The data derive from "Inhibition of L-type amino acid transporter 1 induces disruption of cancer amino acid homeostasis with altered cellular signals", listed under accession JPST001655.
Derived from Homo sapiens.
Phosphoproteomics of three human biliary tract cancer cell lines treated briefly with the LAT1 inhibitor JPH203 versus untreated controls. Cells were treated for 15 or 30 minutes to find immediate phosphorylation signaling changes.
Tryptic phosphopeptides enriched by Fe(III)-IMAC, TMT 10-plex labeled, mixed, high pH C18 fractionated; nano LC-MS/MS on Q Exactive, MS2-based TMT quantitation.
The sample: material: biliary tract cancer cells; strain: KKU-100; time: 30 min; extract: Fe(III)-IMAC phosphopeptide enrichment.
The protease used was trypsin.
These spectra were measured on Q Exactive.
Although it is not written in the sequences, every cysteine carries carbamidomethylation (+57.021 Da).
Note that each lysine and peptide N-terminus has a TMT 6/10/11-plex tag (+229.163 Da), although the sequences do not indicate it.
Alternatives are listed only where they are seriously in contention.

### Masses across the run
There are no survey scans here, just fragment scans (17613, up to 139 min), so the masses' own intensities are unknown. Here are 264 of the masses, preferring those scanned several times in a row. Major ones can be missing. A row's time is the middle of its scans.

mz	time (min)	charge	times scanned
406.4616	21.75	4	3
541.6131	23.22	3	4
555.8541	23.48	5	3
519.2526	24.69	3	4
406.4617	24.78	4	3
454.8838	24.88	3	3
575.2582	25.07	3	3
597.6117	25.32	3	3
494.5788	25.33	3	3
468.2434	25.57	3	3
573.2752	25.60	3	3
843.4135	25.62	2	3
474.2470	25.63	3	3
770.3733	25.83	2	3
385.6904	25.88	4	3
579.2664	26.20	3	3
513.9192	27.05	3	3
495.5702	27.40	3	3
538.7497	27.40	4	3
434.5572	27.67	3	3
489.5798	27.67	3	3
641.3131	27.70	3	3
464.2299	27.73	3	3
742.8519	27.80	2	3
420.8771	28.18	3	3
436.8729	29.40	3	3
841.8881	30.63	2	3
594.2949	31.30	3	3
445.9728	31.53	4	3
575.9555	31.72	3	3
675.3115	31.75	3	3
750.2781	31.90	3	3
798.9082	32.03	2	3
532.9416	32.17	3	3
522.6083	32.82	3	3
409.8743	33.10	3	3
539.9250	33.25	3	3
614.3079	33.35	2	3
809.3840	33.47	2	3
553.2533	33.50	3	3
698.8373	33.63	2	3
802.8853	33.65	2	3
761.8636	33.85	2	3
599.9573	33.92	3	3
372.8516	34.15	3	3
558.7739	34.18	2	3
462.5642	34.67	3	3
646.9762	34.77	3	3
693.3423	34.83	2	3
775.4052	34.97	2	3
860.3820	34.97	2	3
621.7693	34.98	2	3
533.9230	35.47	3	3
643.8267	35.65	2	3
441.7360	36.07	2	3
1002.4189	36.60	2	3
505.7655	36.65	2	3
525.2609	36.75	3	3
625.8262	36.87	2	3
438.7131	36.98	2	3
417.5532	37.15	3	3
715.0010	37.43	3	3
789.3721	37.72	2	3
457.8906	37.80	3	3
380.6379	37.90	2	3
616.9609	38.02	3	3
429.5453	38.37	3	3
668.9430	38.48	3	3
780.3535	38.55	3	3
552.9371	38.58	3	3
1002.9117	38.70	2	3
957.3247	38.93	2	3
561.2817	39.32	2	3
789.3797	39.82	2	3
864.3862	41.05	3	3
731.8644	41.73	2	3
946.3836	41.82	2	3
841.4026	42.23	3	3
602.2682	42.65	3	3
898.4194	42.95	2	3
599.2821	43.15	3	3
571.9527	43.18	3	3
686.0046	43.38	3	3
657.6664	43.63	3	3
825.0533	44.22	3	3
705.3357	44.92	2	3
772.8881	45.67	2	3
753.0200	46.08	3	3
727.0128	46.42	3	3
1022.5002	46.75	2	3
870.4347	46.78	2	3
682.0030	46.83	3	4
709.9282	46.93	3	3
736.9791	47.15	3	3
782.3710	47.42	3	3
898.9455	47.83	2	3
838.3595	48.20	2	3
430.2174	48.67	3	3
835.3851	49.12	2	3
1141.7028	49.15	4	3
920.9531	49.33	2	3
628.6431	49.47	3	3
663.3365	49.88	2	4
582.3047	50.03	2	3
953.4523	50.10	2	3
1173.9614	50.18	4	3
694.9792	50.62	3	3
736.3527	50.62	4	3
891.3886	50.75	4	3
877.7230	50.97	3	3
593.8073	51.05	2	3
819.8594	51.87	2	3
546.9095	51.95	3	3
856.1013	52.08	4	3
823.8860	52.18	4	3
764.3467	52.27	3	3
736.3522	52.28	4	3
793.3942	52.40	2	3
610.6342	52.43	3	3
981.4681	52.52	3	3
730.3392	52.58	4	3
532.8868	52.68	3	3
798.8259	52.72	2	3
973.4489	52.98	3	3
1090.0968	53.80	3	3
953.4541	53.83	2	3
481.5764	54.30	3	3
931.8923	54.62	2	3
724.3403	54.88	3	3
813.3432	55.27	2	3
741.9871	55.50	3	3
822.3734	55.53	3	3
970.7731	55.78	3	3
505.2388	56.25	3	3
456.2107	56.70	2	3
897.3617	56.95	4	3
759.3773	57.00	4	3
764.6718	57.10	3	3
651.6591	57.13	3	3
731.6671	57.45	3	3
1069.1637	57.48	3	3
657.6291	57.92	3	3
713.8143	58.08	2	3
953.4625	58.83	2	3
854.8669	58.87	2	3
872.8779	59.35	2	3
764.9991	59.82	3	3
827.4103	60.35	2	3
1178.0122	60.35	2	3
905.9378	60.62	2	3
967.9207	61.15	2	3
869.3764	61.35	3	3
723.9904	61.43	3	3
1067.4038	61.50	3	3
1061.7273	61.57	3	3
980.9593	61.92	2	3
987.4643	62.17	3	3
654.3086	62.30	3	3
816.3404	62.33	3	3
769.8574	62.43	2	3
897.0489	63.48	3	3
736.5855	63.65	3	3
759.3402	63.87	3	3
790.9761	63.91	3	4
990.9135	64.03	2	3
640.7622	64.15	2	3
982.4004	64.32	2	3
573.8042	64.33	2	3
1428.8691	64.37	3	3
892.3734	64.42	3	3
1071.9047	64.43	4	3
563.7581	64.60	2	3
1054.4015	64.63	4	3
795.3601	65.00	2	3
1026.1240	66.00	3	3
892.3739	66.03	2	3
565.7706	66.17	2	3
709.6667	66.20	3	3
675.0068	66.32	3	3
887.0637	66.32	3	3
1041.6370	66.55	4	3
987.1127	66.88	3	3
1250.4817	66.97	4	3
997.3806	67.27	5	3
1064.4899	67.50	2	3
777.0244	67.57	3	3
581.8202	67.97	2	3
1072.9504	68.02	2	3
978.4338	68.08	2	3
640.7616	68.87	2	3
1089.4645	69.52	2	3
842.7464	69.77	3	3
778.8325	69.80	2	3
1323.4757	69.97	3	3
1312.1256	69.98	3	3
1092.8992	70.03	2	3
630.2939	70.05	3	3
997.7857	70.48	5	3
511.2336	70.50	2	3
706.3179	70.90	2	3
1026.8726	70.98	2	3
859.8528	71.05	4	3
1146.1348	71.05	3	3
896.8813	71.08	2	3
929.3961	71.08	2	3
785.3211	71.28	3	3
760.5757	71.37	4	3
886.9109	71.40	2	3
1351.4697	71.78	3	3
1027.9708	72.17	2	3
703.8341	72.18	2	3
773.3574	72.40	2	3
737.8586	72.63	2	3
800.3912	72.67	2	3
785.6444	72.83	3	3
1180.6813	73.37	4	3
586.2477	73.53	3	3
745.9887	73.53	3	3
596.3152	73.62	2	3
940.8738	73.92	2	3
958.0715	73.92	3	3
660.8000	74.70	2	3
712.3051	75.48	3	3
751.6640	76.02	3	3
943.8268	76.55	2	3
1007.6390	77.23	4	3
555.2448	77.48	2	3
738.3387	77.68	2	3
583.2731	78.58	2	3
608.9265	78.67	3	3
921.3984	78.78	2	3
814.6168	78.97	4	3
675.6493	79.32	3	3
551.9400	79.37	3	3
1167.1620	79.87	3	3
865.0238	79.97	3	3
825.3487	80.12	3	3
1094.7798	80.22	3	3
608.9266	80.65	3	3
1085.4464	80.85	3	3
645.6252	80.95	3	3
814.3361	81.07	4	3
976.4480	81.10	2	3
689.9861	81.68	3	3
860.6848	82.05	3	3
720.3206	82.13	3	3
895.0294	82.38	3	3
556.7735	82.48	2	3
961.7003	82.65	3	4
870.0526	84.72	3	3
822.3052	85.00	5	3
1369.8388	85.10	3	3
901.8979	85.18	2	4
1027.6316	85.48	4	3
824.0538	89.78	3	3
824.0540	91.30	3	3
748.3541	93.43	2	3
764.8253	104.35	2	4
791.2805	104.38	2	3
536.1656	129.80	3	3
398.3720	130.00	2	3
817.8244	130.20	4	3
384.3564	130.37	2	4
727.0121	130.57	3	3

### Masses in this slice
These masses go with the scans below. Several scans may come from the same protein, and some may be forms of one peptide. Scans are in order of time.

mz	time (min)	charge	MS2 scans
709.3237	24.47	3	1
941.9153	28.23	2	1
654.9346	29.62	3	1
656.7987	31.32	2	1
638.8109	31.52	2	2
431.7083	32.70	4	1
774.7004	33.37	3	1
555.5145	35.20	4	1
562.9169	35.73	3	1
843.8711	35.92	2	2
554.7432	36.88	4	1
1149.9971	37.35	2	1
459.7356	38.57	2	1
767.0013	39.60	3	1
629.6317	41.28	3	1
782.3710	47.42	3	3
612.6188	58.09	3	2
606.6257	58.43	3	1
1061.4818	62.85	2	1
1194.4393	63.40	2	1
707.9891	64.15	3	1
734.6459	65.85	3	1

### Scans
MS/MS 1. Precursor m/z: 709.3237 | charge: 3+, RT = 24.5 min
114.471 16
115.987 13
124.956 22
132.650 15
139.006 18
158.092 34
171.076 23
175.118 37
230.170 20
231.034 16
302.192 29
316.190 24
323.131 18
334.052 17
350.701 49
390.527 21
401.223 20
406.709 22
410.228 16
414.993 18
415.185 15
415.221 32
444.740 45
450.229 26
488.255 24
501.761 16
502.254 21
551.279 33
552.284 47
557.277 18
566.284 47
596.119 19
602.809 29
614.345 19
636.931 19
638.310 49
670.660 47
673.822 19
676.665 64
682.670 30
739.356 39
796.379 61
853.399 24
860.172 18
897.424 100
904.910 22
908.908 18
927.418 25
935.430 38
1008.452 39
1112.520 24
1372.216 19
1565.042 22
Peak labels:
897.424: y9+
676.665: prec-H3PO4+++
796.379: y8+
638.310: y6+
350.701: b5-H3PO4++
566.284: b9-H3PO4++
739.356: y7+
1008.452: y10-NH3+
175.118: y1+
158.092: y1-NH3+
551.279: y5+
415.221: b6-H3PO4++
450.229: y4+
927.418: b6+
1112.520: y11+
316.190: b4++
502.254: b8-H3PO4++
230.170: whole tag
614.345: b4-NH3+
Matches:
* SRTGS(+79.97)ESSQTGTSTTSSR (90%)
From: Eukaryotic translation initiation factor 4B (EIF4B, P23588)

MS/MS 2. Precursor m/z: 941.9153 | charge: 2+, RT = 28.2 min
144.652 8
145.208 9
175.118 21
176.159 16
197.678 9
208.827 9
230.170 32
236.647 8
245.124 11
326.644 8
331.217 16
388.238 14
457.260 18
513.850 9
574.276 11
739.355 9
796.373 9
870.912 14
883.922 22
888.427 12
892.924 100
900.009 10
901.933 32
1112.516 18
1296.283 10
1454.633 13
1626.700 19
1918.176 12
Compared with scan 1, the neutral mass is about 243.13 Da lighter. The peaks in common include that scan's y1+, y7+, y8+ and y11+.
Peak labels:
892.924: prec-H3PO4++
230.170: whole tag
175.118: y1+
457.260: b3-H3PO4+
1112.516: y11+
331.217: b1+
388.238: b2+
1454.633: y15-H3PO4+
888.427: b7-H3PO4+
245.124: y2-NH3+
796.373: y8+
739.355: y7+
Matches:
* TGS(+79.97)ESSQTGTSTTSSR (90%)
* TGSES(+79.97)SQTGTSTTSSR (10%)
The peaks do not settle the modification site.
From: Eukaryotic translation initiation factor 4B (EIF4B, P23588)

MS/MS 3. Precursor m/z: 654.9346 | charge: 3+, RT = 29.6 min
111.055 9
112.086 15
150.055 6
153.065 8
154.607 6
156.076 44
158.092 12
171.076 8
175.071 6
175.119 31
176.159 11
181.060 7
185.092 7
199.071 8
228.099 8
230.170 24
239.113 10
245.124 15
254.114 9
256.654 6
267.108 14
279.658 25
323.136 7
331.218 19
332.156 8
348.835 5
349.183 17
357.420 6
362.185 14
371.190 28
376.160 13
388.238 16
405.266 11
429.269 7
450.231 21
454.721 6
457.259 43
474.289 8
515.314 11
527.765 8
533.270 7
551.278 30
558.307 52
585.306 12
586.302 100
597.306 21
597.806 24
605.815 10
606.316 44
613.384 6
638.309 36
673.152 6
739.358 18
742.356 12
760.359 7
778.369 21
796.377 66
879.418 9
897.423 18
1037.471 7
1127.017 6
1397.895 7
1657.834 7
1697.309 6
Peak labels:
586.302: b4-H3PO4+
796.377: y8+
457.259: b3-H3PO4+
638.309: y6+
175.119: y1+
551.278: y5+
230.170: whole tag
450.231: y4+
778.369: y8-H2O+
331.218: b1+
897.423: y9+
739.358: y7+
349.183: y3+
388.238: b2+
112.086: immonium R-NH3
245.124: y2-NH3+
158.092: y1-NH3+
879.418: y9-H2O+
332.156: y3-NH3+
533.270: y5-H2O+
175.071: int. SS
Matches:
* TGS(+79.97)ESS(+79.97)QTGTSTTSSR (50%)
* TGS(+79.97)ES(+79.97)SQTGTSTTSSR (35%)
* TGS(+79.97)ESSQT(+79.97)GTSTTSSR (5%)
* TGSES(+79.97)S(+79.97)QTGTSTTSSR (5%)
The peaks do not settle the modification site.
From: Eukaryotic translation initiation factor 4B (EIF4B, P23588)

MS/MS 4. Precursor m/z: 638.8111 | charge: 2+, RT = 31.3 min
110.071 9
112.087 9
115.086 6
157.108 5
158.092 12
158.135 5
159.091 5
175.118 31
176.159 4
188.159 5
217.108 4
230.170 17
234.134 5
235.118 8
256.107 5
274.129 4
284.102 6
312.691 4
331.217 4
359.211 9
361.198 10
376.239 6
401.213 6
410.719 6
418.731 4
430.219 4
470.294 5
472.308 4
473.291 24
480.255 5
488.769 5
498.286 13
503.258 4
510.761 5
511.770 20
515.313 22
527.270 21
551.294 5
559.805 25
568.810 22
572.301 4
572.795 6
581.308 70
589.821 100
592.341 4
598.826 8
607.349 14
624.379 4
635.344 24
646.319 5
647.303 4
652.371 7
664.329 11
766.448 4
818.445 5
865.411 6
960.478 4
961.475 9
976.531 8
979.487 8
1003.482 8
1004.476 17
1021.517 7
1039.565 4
Peak labels:
589.821: prec-H3PO4++
175.118: y1+
635.344: b3-NH3+
515.313: b2+
527.270: y4-H3PO4+
230.170: whole tag
498.286: b2-NH3+
158.092: y1-NH3+
664.329: y5-H3PO4+
361.198: y2+
110.071: immonium H
359.211: b1+
112.087: immonium R-NH3
235.118: int. HP
652.371: b3+
410.719: y6-H3PO4++
818.445: b5-H3PO4+
157.108: y1-H2O+
159.091: immonium W
331.217: a1+
430.219: y3-H3PO4+
624.379: a3+
Matches:
* ERHPS(+79.97)WR (99%)
From: Eukaryotic translation initiation factor 4B (EIF4B, P23588)

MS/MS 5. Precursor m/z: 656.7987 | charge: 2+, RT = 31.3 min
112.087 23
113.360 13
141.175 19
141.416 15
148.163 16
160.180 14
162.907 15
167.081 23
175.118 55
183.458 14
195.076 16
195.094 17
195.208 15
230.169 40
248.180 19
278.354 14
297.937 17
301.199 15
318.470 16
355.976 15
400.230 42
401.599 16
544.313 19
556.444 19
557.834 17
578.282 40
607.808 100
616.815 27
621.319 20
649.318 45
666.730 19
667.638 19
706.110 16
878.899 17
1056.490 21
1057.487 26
Peak labels:
607.808: prec-H3PO4++
175.118: y1+
649.318: b4+
400.230: y3+
230.169: whole tag
578.282: b3+
112.087: immonium R-NH3
621.319: a4+
Matches:
* STCAPS(+79.97)PQR (99%)
From: Transforming acidic coiled-coil-containing protein 2 (TACC2, O95359)

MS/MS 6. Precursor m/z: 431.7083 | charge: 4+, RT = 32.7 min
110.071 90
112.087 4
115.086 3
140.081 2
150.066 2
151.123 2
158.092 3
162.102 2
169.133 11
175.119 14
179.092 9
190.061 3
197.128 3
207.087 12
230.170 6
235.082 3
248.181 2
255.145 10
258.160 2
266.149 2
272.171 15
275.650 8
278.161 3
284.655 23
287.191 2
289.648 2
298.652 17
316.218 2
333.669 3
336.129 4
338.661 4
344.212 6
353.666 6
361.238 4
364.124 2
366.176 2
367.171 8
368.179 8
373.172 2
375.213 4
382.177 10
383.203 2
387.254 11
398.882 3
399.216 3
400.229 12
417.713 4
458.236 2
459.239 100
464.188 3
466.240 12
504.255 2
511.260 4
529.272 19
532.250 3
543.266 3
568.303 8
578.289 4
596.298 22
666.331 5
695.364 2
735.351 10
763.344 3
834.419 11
Peak labels:
459.239: b3+
110.071: immonium H
596.298: b4+
529.272: y4+
298.652: b4++
272.171: y2+
175.119: y1+
466.240: y8-H3PO4++
400.229: y3+
834.419: y7-H3PO4+
169.133: int. VP-CO
255.145: y2-NH3+
735.351: y6-H3PO4+
368.179: y6-H3PO4++
568.303: a4+
344.212: b2+
230.170: whole tag
666.331: y5+
511.260: y4-H2O+
578.289: b4-H2O+
112.087: immonium R-NH3
417.713: y7-H3PO4++
158.092: y1-NH3+
333.669: y5++
197.128: int. VP
383.203: y3-NH3+
695.364: b5+
289.648: b4-H2O++
364.124: int. PVS(+79.97)
316.218: a2+
287.191: b1+
Matches:
* GGDHVPVS(+79.97)HEQPR (99%)
From: Solute carrier family 38 member 10 (SLC38A10, Q9HBR0)

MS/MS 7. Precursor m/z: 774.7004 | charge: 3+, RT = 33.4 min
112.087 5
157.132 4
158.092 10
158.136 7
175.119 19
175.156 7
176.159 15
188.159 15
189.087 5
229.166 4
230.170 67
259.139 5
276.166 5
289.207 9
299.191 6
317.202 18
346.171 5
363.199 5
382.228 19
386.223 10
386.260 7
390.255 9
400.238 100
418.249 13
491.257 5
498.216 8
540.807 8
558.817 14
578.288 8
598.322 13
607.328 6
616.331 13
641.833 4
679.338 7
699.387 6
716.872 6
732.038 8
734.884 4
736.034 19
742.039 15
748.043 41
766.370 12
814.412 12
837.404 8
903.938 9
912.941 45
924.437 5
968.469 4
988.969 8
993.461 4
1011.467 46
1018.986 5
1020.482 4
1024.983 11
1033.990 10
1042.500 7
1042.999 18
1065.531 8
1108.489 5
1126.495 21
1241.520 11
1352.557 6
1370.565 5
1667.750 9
Peak labels:
400.238: b2-H3PO4+
230.170: whole tag
1011.467: y10+
912.941: y15++
1126.495: y11+
175.119: y1+
317.202: b1+
742.039: prec-H3PO4+++
814.412: int. PKEDD
766.370: y7+
1241.520: y12+
158.092: y1-NH3+
903.938: y15-H2O++
289.207: a1+
837.404: y8+
498.216: b2+
578.288: y5+
679.338: y6+
1352.557: y13-H2O+
699.387: int. PKED
607.328: b7-H3PO4++
1370.565: y13+
189.087: int. ST
363.199: y3+
924.437: y9+
1108.489: y11-H2O+
276.166: y2+
259.139: y2-NH3+
346.171: y3-NH3+
112.087: immonium R-NH3
491.257: y4+
993.461: y10-H2O+
Matches:
* ST(+79.97)PKEDDSSASTSQSTR (98%)
From: Eukaryotic translation initiation factor 4B (EIF4B, P23588)

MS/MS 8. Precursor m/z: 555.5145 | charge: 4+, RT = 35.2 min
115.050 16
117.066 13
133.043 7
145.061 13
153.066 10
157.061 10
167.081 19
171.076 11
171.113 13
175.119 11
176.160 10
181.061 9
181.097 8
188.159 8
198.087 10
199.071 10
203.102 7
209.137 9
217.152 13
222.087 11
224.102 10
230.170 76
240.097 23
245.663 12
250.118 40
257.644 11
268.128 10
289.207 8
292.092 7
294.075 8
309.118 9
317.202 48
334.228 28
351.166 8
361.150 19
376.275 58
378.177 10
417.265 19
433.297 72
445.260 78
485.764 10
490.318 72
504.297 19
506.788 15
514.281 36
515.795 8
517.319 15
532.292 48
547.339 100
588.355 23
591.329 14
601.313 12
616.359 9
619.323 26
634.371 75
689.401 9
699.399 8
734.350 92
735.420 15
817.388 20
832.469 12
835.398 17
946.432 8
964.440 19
Peak labels:
547.339: y4+
734.350: b5+
445.260: b2+
230.170: whole tag
634.371: y5+
490.318: y3+
433.297: y2+
376.275: y1+
317.202: b1+
532.292: b3+
514.281: b3-H2O+
619.323: b4+
817.388: b6-H2O+
417.265: a2+
504.297: a3+
964.440: b7+
835.398: b6+
115.050: int. GG
735.420: y6+
591.329: a4+
145.061: int. SG
217.152: y2++
117.066: int. SG-CO
245.663: y3++
832.469: y7+
601.313: b4-H2O+
616.359: y5-H2O+
289.207: a1+
946.432: b7-H2O+
Matches:
* SQSSDTEQQS(+79.97)PTSGGGK (90%)
From: Eukaryotic translation initiation factor 4B (EIF4B, P23588)

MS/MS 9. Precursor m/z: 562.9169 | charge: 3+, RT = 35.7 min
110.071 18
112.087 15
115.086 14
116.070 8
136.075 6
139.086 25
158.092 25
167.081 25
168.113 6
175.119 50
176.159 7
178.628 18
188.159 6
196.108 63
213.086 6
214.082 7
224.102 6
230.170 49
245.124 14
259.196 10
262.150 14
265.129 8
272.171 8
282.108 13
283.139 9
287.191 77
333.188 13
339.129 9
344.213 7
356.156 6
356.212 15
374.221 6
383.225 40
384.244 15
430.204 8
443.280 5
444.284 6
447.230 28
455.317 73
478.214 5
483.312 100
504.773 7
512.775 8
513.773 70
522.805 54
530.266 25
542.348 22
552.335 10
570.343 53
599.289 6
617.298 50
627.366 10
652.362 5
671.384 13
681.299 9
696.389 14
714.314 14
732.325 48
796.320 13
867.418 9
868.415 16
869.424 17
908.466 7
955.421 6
Peak labels:
483.312: b3+
287.191: b1+
455.317: a3+
570.343: b4+
617.298: y6-CH4SO+
175.119: y1+
230.170: whole tag
732.325: y7-CH4SO+
447.230: y4+
158.092: y1-NH3+
530.266: y5-CH4SO+
542.348: a4+
384.244: b2+
112.087: immonium R-NH3
262.150: y2+
696.389: b6-H3PO4+
245.124: y2-NH3+
333.188: y3+
796.320: y7+
552.335: b4-H2O+
259.196: a1+
627.366: b5+
681.299: y6+
430.204: y4-NH3+
908.466: b8-H3PO4+
213.086: int. PD
Matches:
* GPVSGS(+79.97)PDSM(+15.99)NASR (99%)
From: Inhibitor of nuclear factor kappa-B kinase subunit beta (IKBKB, O14920)

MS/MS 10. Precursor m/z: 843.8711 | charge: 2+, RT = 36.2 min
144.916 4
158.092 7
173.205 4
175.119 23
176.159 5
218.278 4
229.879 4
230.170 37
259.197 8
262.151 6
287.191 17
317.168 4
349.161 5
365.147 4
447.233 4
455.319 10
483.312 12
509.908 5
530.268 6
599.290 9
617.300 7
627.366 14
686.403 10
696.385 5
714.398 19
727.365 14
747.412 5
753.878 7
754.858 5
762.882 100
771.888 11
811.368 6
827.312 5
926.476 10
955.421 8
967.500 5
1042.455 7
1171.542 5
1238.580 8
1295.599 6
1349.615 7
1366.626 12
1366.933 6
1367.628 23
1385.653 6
The same neutral mass as scan 9, at another charge and at about the same time. A modification may sit on another residue here, which would move the fragments between the two sites. The peaks in common include scan 9's b1+, b3+, b5+, y1+, y2+ and y4+.
Peak labels:
230.170: whole tag
175.119: y1+
714.398: b6+
287.191: b1+
627.366: b5+
483.312: b3+
455.319: a3+
686.403: a6+
926.476: b8+
259.197: a1+
158.092: y1-NH3+
530.268: y5-CH4SO+
262.151: y2+
696.385: b6-H2O+
447.233: y4+
Matches:
* GPVSGSPDS(+79.97)M(+15.99)NASR (98%)
From: Inhibitor of nuclear factor kappa-B kinase subunit beta (IKBKB, O14920)

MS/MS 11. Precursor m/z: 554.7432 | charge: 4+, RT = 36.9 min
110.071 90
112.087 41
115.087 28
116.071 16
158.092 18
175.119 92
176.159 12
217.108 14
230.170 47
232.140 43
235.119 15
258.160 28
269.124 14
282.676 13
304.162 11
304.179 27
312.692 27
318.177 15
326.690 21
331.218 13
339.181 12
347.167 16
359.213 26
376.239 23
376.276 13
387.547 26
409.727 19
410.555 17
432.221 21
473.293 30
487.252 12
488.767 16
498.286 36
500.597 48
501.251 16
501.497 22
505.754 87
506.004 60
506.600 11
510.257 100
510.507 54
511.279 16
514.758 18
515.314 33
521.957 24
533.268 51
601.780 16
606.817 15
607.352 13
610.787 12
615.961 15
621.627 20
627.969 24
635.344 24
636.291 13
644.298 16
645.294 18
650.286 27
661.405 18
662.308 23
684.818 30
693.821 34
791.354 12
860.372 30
Compared with scan 4, this peptide measures about 939.34 Da heavier. Shared peaks include that scan's b1+, b2+ and y1+.
Peak labels:
175.119: y1+
110.071: immonium H
533.268: y4+
230.170: whole tag
112.087: immonium R-NH3
498.286: b2-NH3+
515.314: b2+
860.372: y7-H3PO4+
258.160: b2++
359.213: b1+
635.344: b3-NH3+
662.308: y5+
326.690: b3++
432.221: y3+
409.727: b5-H3PO4++
158.092: y1-NH3+
601.780: y9-H3PO4++
644.298: y5-H2O+
318.177: b3-NH3++
331.218: a1+
791.354: y6+
304.162: y2+
Matches:
* ERHPS(+79.97)WRS(+79.97)EETQER (99%)
From: Eukaryotic translation initiation factor 4B (EIF4B, P23588)

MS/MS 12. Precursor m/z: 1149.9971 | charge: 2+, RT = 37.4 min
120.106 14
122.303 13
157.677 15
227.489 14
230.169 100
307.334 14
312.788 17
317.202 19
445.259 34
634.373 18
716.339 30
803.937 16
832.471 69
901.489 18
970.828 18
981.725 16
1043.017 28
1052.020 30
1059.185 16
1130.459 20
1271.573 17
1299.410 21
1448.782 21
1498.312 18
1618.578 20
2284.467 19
Peak labels:
230.169: whole tag
832.471: y7+
445.259: b2+
716.339: b5-H3PO4+
317.202: b1+
634.373: y5+
901.489: y8-H3PO4+
Matches:
* SQSS(+79.97)DTEQQS(+79.97)PTSGGGK (40%)
* SQS(+79.97)SDTEQQS(+79.97)PTSGGGK (35%)
* SQSSDT(+79.97)EQQS(+79.97)PTSGGGK (10%)
The peaks do not settle the modification site.
From: Eukaryotic translation initiation factor 4B (EIF4B, P23588)

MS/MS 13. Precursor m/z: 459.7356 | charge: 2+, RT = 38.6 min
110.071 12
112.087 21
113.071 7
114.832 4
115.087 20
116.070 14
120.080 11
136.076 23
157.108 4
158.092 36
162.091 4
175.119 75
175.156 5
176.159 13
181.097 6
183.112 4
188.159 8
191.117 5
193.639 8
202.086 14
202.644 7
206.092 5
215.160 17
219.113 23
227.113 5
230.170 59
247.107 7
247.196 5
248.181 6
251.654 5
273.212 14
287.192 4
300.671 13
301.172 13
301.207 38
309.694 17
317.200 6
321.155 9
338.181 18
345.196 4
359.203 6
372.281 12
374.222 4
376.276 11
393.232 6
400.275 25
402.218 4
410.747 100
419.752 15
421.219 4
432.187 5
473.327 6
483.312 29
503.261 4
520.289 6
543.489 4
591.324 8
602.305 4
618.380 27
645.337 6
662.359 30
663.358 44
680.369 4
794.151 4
Peak labels: none
Matches: unidentified

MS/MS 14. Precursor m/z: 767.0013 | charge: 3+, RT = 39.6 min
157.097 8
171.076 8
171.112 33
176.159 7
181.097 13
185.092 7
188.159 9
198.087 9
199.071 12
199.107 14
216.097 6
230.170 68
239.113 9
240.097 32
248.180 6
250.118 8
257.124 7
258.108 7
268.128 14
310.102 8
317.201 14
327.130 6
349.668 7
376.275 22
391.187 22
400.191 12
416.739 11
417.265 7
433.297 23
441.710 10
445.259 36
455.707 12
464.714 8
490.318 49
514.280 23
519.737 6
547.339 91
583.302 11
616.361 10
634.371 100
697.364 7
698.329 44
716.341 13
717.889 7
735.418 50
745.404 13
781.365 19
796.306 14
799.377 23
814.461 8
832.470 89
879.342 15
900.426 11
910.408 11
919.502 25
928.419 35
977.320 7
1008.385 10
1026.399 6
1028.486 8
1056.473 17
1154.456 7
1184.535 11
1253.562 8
Peak labels:
634.371: y5+
547.339: y4+
832.470: y7+
230.170: whole tag
735.418: y6+
490.318: y3+
445.259: b2+
171.112: int. PT-CO
240.097: int. EQ-H2O
919.502: y8+
514.280: b3-H3PO4+
433.297: y2+
376.275: y1+
796.306: b5-H2O+
199.107: int. PT
317.201: b1+
181.097: int. PT-H2O
716.341: b5-H3PO4+
416.739: y7++
616.361: y5-H2O+
198.087: int. QS-H2O
814.461: y7-H2O+
157.097: int. SP-CO
185.092: int. SP
417.265: a2+
257.124: int. QQ
977.320: b6-H2O+
258.108: int. EQ
1154.456: b8-H3PO4+
1026.399: b7-H3PO4+
216.097: int. QS
Matches:
* SQS(+79.97)SDT(+79.97)EQQSPTSGGGK (50%)
* SQS(+79.97)S(+79.97)DTEQQSPTSGGGK (35%)
* SQSS(+79.97)DT(+79.97)EQQSPTSGGGK (15%)
The peaks do not settle the modification site.
From: Eukaryotic translation initiation factor 4B (EIF4B, P23588)

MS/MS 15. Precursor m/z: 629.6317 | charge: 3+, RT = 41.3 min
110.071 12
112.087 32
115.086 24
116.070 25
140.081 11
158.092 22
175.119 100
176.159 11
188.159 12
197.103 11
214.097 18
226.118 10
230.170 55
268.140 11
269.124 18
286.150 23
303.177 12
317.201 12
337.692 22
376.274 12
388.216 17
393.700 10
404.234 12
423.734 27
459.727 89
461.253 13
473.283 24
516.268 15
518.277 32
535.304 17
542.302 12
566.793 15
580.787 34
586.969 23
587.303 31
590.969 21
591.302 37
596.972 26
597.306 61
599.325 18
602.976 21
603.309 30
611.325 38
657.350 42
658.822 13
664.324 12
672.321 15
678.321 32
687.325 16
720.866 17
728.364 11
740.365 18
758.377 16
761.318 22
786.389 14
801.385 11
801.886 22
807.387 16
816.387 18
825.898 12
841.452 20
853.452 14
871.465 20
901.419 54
Peak labels:
175.119: y1+
459.727: b7++
230.170: whole tag
901.419: b7-NH3+
657.350: b5-NH3+
580.787: b9++
518.277: b4+
112.087: immonium R-NH3
596.972: prec-H3PO4+++
473.283: y4+
286.150: y2-NH3+
337.692: b5++
158.092: y1-NH3+
871.465: y8-H3PO4+
687.325: b12-H3PO4++
758.377: y7-H3PO4+
516.268: b8++
786.389: b6-NH3+
461.253: b3+
658.822: b11-H3PO4++
317.201: b1+
303.177: y2+
404.234: b2+
542.302: y5-H3PO4+
393.700: b6-NH3++
Matches:
* SSGGREDLESS(+79.97)GLQR (90%)
* SSGGREDLES(+79.97)SGLQR (10%)
The peaks do not settle the modification site.
From: Jupiter microtubule associated homolog 1 (JPT1, Q9UK76)

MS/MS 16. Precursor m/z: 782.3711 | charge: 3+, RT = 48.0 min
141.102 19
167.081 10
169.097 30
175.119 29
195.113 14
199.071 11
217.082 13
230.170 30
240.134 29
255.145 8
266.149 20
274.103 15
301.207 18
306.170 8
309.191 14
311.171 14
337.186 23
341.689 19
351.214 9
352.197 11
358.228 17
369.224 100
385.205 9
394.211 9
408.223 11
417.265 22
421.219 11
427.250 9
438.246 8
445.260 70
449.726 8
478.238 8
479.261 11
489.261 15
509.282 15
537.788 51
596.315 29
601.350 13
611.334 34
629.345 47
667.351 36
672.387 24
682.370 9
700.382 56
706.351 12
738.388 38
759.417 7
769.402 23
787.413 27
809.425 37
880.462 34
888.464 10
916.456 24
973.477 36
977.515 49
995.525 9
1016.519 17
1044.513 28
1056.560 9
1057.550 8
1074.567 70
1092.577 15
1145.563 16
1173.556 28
Peak labels: none
Matches: unknown

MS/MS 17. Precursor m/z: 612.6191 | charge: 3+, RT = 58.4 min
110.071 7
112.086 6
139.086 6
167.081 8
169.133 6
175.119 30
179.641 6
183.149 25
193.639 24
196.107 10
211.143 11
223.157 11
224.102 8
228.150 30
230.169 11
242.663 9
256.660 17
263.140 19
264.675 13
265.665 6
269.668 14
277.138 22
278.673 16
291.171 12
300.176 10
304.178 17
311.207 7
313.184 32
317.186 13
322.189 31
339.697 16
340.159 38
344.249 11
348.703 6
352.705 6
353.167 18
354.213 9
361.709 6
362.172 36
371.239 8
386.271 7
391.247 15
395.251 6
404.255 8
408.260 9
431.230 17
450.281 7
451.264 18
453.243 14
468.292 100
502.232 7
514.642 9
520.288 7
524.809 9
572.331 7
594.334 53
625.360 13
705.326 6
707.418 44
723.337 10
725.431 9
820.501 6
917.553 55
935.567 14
Peak labels:
468.292: y4+
917.553: y9-H3PO4+
594.334: y6-H3PO4+
707.418: y7-H3PO4+
362.172: b4-H3PO4++
228.150: b2-H3PO4++
175.119: y1+
183.149: int. PI-CO
193.639: b1++
277.138: b2++
451.264: y4-NH3+
278.673: b3-H3PO4++
211.143: int. PI
230.169: whole tag
723.337: b4-H3PO4+
354.213: y3-NH3+
371.239: y3+
450.281: y4-H2O+
386.271: b1+
820.501: y8-H3PO4+
112.086: immonium R-NH3
Matches:
* RS(+79.97)TS(+79.97)PIIGS(+79.97)PPVR (95%)
From: Protein PAT1 homolog 1 (PATL1, Q86TB9)

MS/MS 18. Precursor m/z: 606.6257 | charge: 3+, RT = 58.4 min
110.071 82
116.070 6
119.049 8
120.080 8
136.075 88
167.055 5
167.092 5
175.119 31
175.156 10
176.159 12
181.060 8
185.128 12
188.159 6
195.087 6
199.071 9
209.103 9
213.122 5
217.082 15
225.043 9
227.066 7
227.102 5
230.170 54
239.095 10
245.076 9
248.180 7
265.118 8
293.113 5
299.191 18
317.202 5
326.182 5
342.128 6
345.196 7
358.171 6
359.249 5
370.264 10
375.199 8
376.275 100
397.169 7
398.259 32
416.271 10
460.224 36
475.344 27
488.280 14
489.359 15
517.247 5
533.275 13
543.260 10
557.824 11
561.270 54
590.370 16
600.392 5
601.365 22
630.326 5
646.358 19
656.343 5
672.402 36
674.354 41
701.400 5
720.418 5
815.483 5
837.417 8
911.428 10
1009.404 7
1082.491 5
Peak labels:
110.071: immonium H
230.170: whole tag
672.402: y6+
398.259: b2-H3PO4+
175.119: y1+
601.365: y5+
488.280: y4+
911.428: b7-H3PO4+
375.199: y3+
1009.404: b7+
397.169: b1+
342.128: int. PED
358.171: y3-NH3+
Matches:
* S(+79.97)VPEDDGHALLAER (99%)
From: A-kinase anchor protein 12 (AKAP12, Q02952)

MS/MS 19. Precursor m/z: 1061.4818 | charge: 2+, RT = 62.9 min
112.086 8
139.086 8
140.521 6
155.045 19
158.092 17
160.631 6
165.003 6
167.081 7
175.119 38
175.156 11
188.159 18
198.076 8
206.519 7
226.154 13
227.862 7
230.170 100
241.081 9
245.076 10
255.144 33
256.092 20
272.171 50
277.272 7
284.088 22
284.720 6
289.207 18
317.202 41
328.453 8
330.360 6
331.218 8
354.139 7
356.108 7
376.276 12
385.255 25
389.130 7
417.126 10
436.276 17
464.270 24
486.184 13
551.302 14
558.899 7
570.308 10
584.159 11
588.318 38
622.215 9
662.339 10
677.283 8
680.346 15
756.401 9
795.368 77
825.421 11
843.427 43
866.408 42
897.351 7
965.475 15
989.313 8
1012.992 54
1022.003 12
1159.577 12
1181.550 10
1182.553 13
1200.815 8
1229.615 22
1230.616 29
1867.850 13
Peak labels:
230.170: whole tag
795.368: b5+
272.171: y2+
843.427: y9-H3PO4+
866.408: b6+
317.202: b1+
175.119: y1+
255.144: y2-NH3+
1230.616: y13-H3PO4+ 13C
385.255: y3+
464.270: b2+
1229.615: y13-H3PO4+
289.207: a1+
436.276: a2+
158.092: y1-NH3+
965.475: b7+
680.346: b4+
551.302: b3+
1182.553: b9+ 13C
245.076: int. ED
1181.550: b9+
662.339: b4-H2O+
756.401: y8-H3PO4+
112.086: immonium R-NH3
Matches:
* SFSEDAVTDSS(+79.97)GSGTLPR (40%)
* SFSEDAVTDSSGSGT(+79.97)LPR (25%)
* SFSEDAVTDSSGS(+79.97)GTLPR (25%)
* SFSEDAVTDS(+79.97)SGSGTLPR (5%)
The peaks do not settle the modification site.
From: Inverted formin-2 (INF2, Q27J81)

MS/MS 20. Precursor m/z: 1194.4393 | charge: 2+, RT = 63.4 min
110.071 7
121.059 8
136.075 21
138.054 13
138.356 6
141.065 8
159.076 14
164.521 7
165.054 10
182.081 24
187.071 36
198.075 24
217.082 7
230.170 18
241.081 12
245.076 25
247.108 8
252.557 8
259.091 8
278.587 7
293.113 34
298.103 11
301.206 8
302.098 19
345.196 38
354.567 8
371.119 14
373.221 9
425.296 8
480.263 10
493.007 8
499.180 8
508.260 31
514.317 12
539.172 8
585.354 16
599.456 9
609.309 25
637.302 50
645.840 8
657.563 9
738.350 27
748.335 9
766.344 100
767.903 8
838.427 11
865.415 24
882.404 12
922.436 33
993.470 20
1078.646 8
Peak labels:
766.344: b4+
637.302: b3+
345.196: b1+
187.071: int. AD
293.113: y2-H2O+
922.436: b6+
508.260: b2+
738.350: a4+
609.309: a3+
245.076: int. ED
182.081: y1+
865.415: b5+
136.075: immonium Y
993.470: b7+
302.098: int. DGE
230.170: whole tag
159.076: int. AD-CO
241.081: int. EE-H2O
480.263: a2+
748.335: b4-H2O+
259.091: int. EE
217.082: int. ED-CO
Matches:
* DYEEVGADS(+79.97)ADGEDEGEEY (90%)
From: Tubulin alpha-1C chain (TUBA1C, Q9BQE3)

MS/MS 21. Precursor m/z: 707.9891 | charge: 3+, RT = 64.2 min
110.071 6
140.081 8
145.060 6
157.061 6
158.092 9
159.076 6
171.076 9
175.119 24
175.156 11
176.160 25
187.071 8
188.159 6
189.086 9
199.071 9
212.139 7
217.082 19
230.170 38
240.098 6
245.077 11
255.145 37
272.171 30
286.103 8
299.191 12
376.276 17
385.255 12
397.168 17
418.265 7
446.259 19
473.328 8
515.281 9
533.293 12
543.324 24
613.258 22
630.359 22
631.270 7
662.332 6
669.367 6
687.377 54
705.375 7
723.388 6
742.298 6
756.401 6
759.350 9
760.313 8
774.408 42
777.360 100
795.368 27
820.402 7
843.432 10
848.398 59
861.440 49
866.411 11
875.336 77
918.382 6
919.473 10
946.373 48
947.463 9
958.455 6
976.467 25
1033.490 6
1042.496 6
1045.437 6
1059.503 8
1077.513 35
Peak labels:
777.360: b5-H3PO4+
875.336: b5+
848.398: b6-H3PO4+
687.377: y7+
861.440: y9+
946.373: b6+
774.408: y8+
230.170: whole tag
255.145: y2-NH3+
1077.513: y11+
272.171: y2+
976.467: y10+
543.324: y5+
175.119: y1+
613.258: b3-H2O+
630.359: y6+
446.259: b2-H3PO4+
217.082: int. SE
397.168: b1+
385.255: y3+
533.293: b3-H3PO4+
245.077: int. ED
843.432: y9-H2O+
189.086: int. SE-CO
947.463: b7-H3PO4+
158.092: y1-NH3+
199.071: int. SE-H2O
187.071: int. DA
1059.503: y11-H2O+
760.313: b4+
631.270: b3+
669.367: y7-H2O+
159.076: int. GT
1045.437: b7+
756.401: y8-H2O+
742.298: b4-H2O+
662.332: b4-H3PO4+
958.455: y10-H2O+
918.382: a6+
145.060: int. SG
Matches:
* S(+79.97)FSEDAVTDSSGSGTLPR (99%)
From: Inverted formin-2 (INF2, Q27J81)

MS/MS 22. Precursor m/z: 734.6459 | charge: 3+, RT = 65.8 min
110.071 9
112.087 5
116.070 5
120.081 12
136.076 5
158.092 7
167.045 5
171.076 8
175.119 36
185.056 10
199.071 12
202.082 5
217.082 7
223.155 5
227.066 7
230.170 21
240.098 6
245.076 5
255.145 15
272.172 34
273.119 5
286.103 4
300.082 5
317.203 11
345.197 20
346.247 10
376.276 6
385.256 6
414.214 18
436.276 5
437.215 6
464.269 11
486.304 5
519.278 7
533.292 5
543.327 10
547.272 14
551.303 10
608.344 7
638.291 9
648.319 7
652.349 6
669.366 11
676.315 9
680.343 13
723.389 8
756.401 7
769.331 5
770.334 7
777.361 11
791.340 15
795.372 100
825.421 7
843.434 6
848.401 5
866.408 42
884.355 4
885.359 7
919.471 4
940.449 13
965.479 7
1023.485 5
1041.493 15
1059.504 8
Against scan 21, the neutral mass is about 79.97 Da heavier. Shared peaks include that scan's y1+, y2+, y3+ and y5+.
Peak labels:
795.372: b5+
866.408: b6+
175.119: y1+
272.172: y2+
230.170: whole tag
255.145: y2-NH3+
680.343: b4+
199.071: int. SE-H2O
120.081: immonium F
777.361: b5-H2O+
464.269: b2+
669.366: y7-H3PO4+
317.203: b1+
551.303: b3+
543.327: y5+
756.401: y8-H3PO4+
217.082: int. SE
965.479: b7+
158.092: y1-NH3+
227.066: int. ED-H2O
385.256: y3+
652.349: a4+
843.434: y9-H3PO4+
848.401: b6-H2O+
486.304: y4+
436.276: a2+
112.087: immonium R-NH3
245.076: int. ED
533.292: b3-H2O+
Matches:
* SFSEDAVT(+79.97)DSSGS(+79.97)GTLPR (65%)
* SFSEDAVT(+79.97)DSS(+79.97)GSGTLPR (20%)
* SFSEDAVTDS(+79.97)SGS(+79.97)GTLPR (5%)
The peaks do not settle the modification site.
From: Inverted formin-2 (INF2, Q27J81)

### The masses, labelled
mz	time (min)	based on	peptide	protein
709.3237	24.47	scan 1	SRTGS(+79.97)ESSQTGTSTTSSR	EIF4B
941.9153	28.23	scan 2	TGS(+79.97)ESSQTGTSTTSSR (site uncertain)	EIF4B
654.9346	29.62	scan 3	TGS(+79.97)ESS(+79.97)QTGTSTTSSR (site uncertain)	EIF4B
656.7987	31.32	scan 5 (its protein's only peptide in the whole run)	STCAPS(+79.97)PQR	TACC2 (rests on one peptide)
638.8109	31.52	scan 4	ERHPS(+79.97)WR	EIF4B
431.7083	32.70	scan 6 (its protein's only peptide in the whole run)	GGDHVPVS(+79.97)HEQPR	SLC38A10 (rests on one peptide)
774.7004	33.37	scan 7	ST(+79.97)PKEDDSSASTSQSTR	EIF4B
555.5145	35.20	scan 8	SQSSDTEQQS(+79.97)PTSGGGK	EIF4B
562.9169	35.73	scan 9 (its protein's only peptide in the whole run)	GPVSGS(+79.97)PDSM(+15.99)NASR	IKBKB (rests on one peptide)
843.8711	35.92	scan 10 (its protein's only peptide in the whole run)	GPVSGSPDS(+79.97)M(+15.99)NASR	IKBKB (rests on one peptide)
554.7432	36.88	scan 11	ERHPS(+79.97)WRS(+79.97)EETQER	EIF4B
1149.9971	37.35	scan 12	SQSS(+79.97)DTEQQS(+79.97)PTSGGGK (site uncertain)	EIF4B
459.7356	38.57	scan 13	unassigned	-
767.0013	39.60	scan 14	SQS(+79.97)SDT(+79.97)EQQSPTSGGGK (site uncertain)	EIF4B
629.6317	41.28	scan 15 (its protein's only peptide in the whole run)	SSGGREDLESS(+79.97)GLQR (site uncertain)	JPT1 (rests on one peptide)
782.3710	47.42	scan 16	unassigned	-
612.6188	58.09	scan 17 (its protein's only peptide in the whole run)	RS(+79.97)TS(+79.97)PIIGS(+79.97)PPVR	PATL1 (rests on one peptide)
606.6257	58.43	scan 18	S(+79.97)VPEDDGHALLAER	AKAP12
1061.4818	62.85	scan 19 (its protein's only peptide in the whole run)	SFSEDAVTDSS(+79.97)GSGTLPR (site uncertain)	INF2 (rests on one peptide)
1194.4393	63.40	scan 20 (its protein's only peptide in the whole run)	DYEEVGADS(+79.97)ADGEDEGEEY	TUBA1C (rests on one peptide)
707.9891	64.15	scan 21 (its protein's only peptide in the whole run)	S(+79.97)FSEDAVTDSSGSGTLPR	INF2 (rests on one peptide)
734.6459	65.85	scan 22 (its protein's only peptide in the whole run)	SFSEDAVT(+79.97)DSSGS(+79.97)GTLPR (site uncertain)	INF2 (rests on one peptide)

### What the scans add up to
- Scans 1, 2, 3, 4, 7, 8, 11, 12 and 14: 6 peptides of Eukaryotic translation initiation factor 4B (EIF4B, P23588). These scans cover residues 340-356, 402-415, 418-435 and 495-511 of its 611 residues.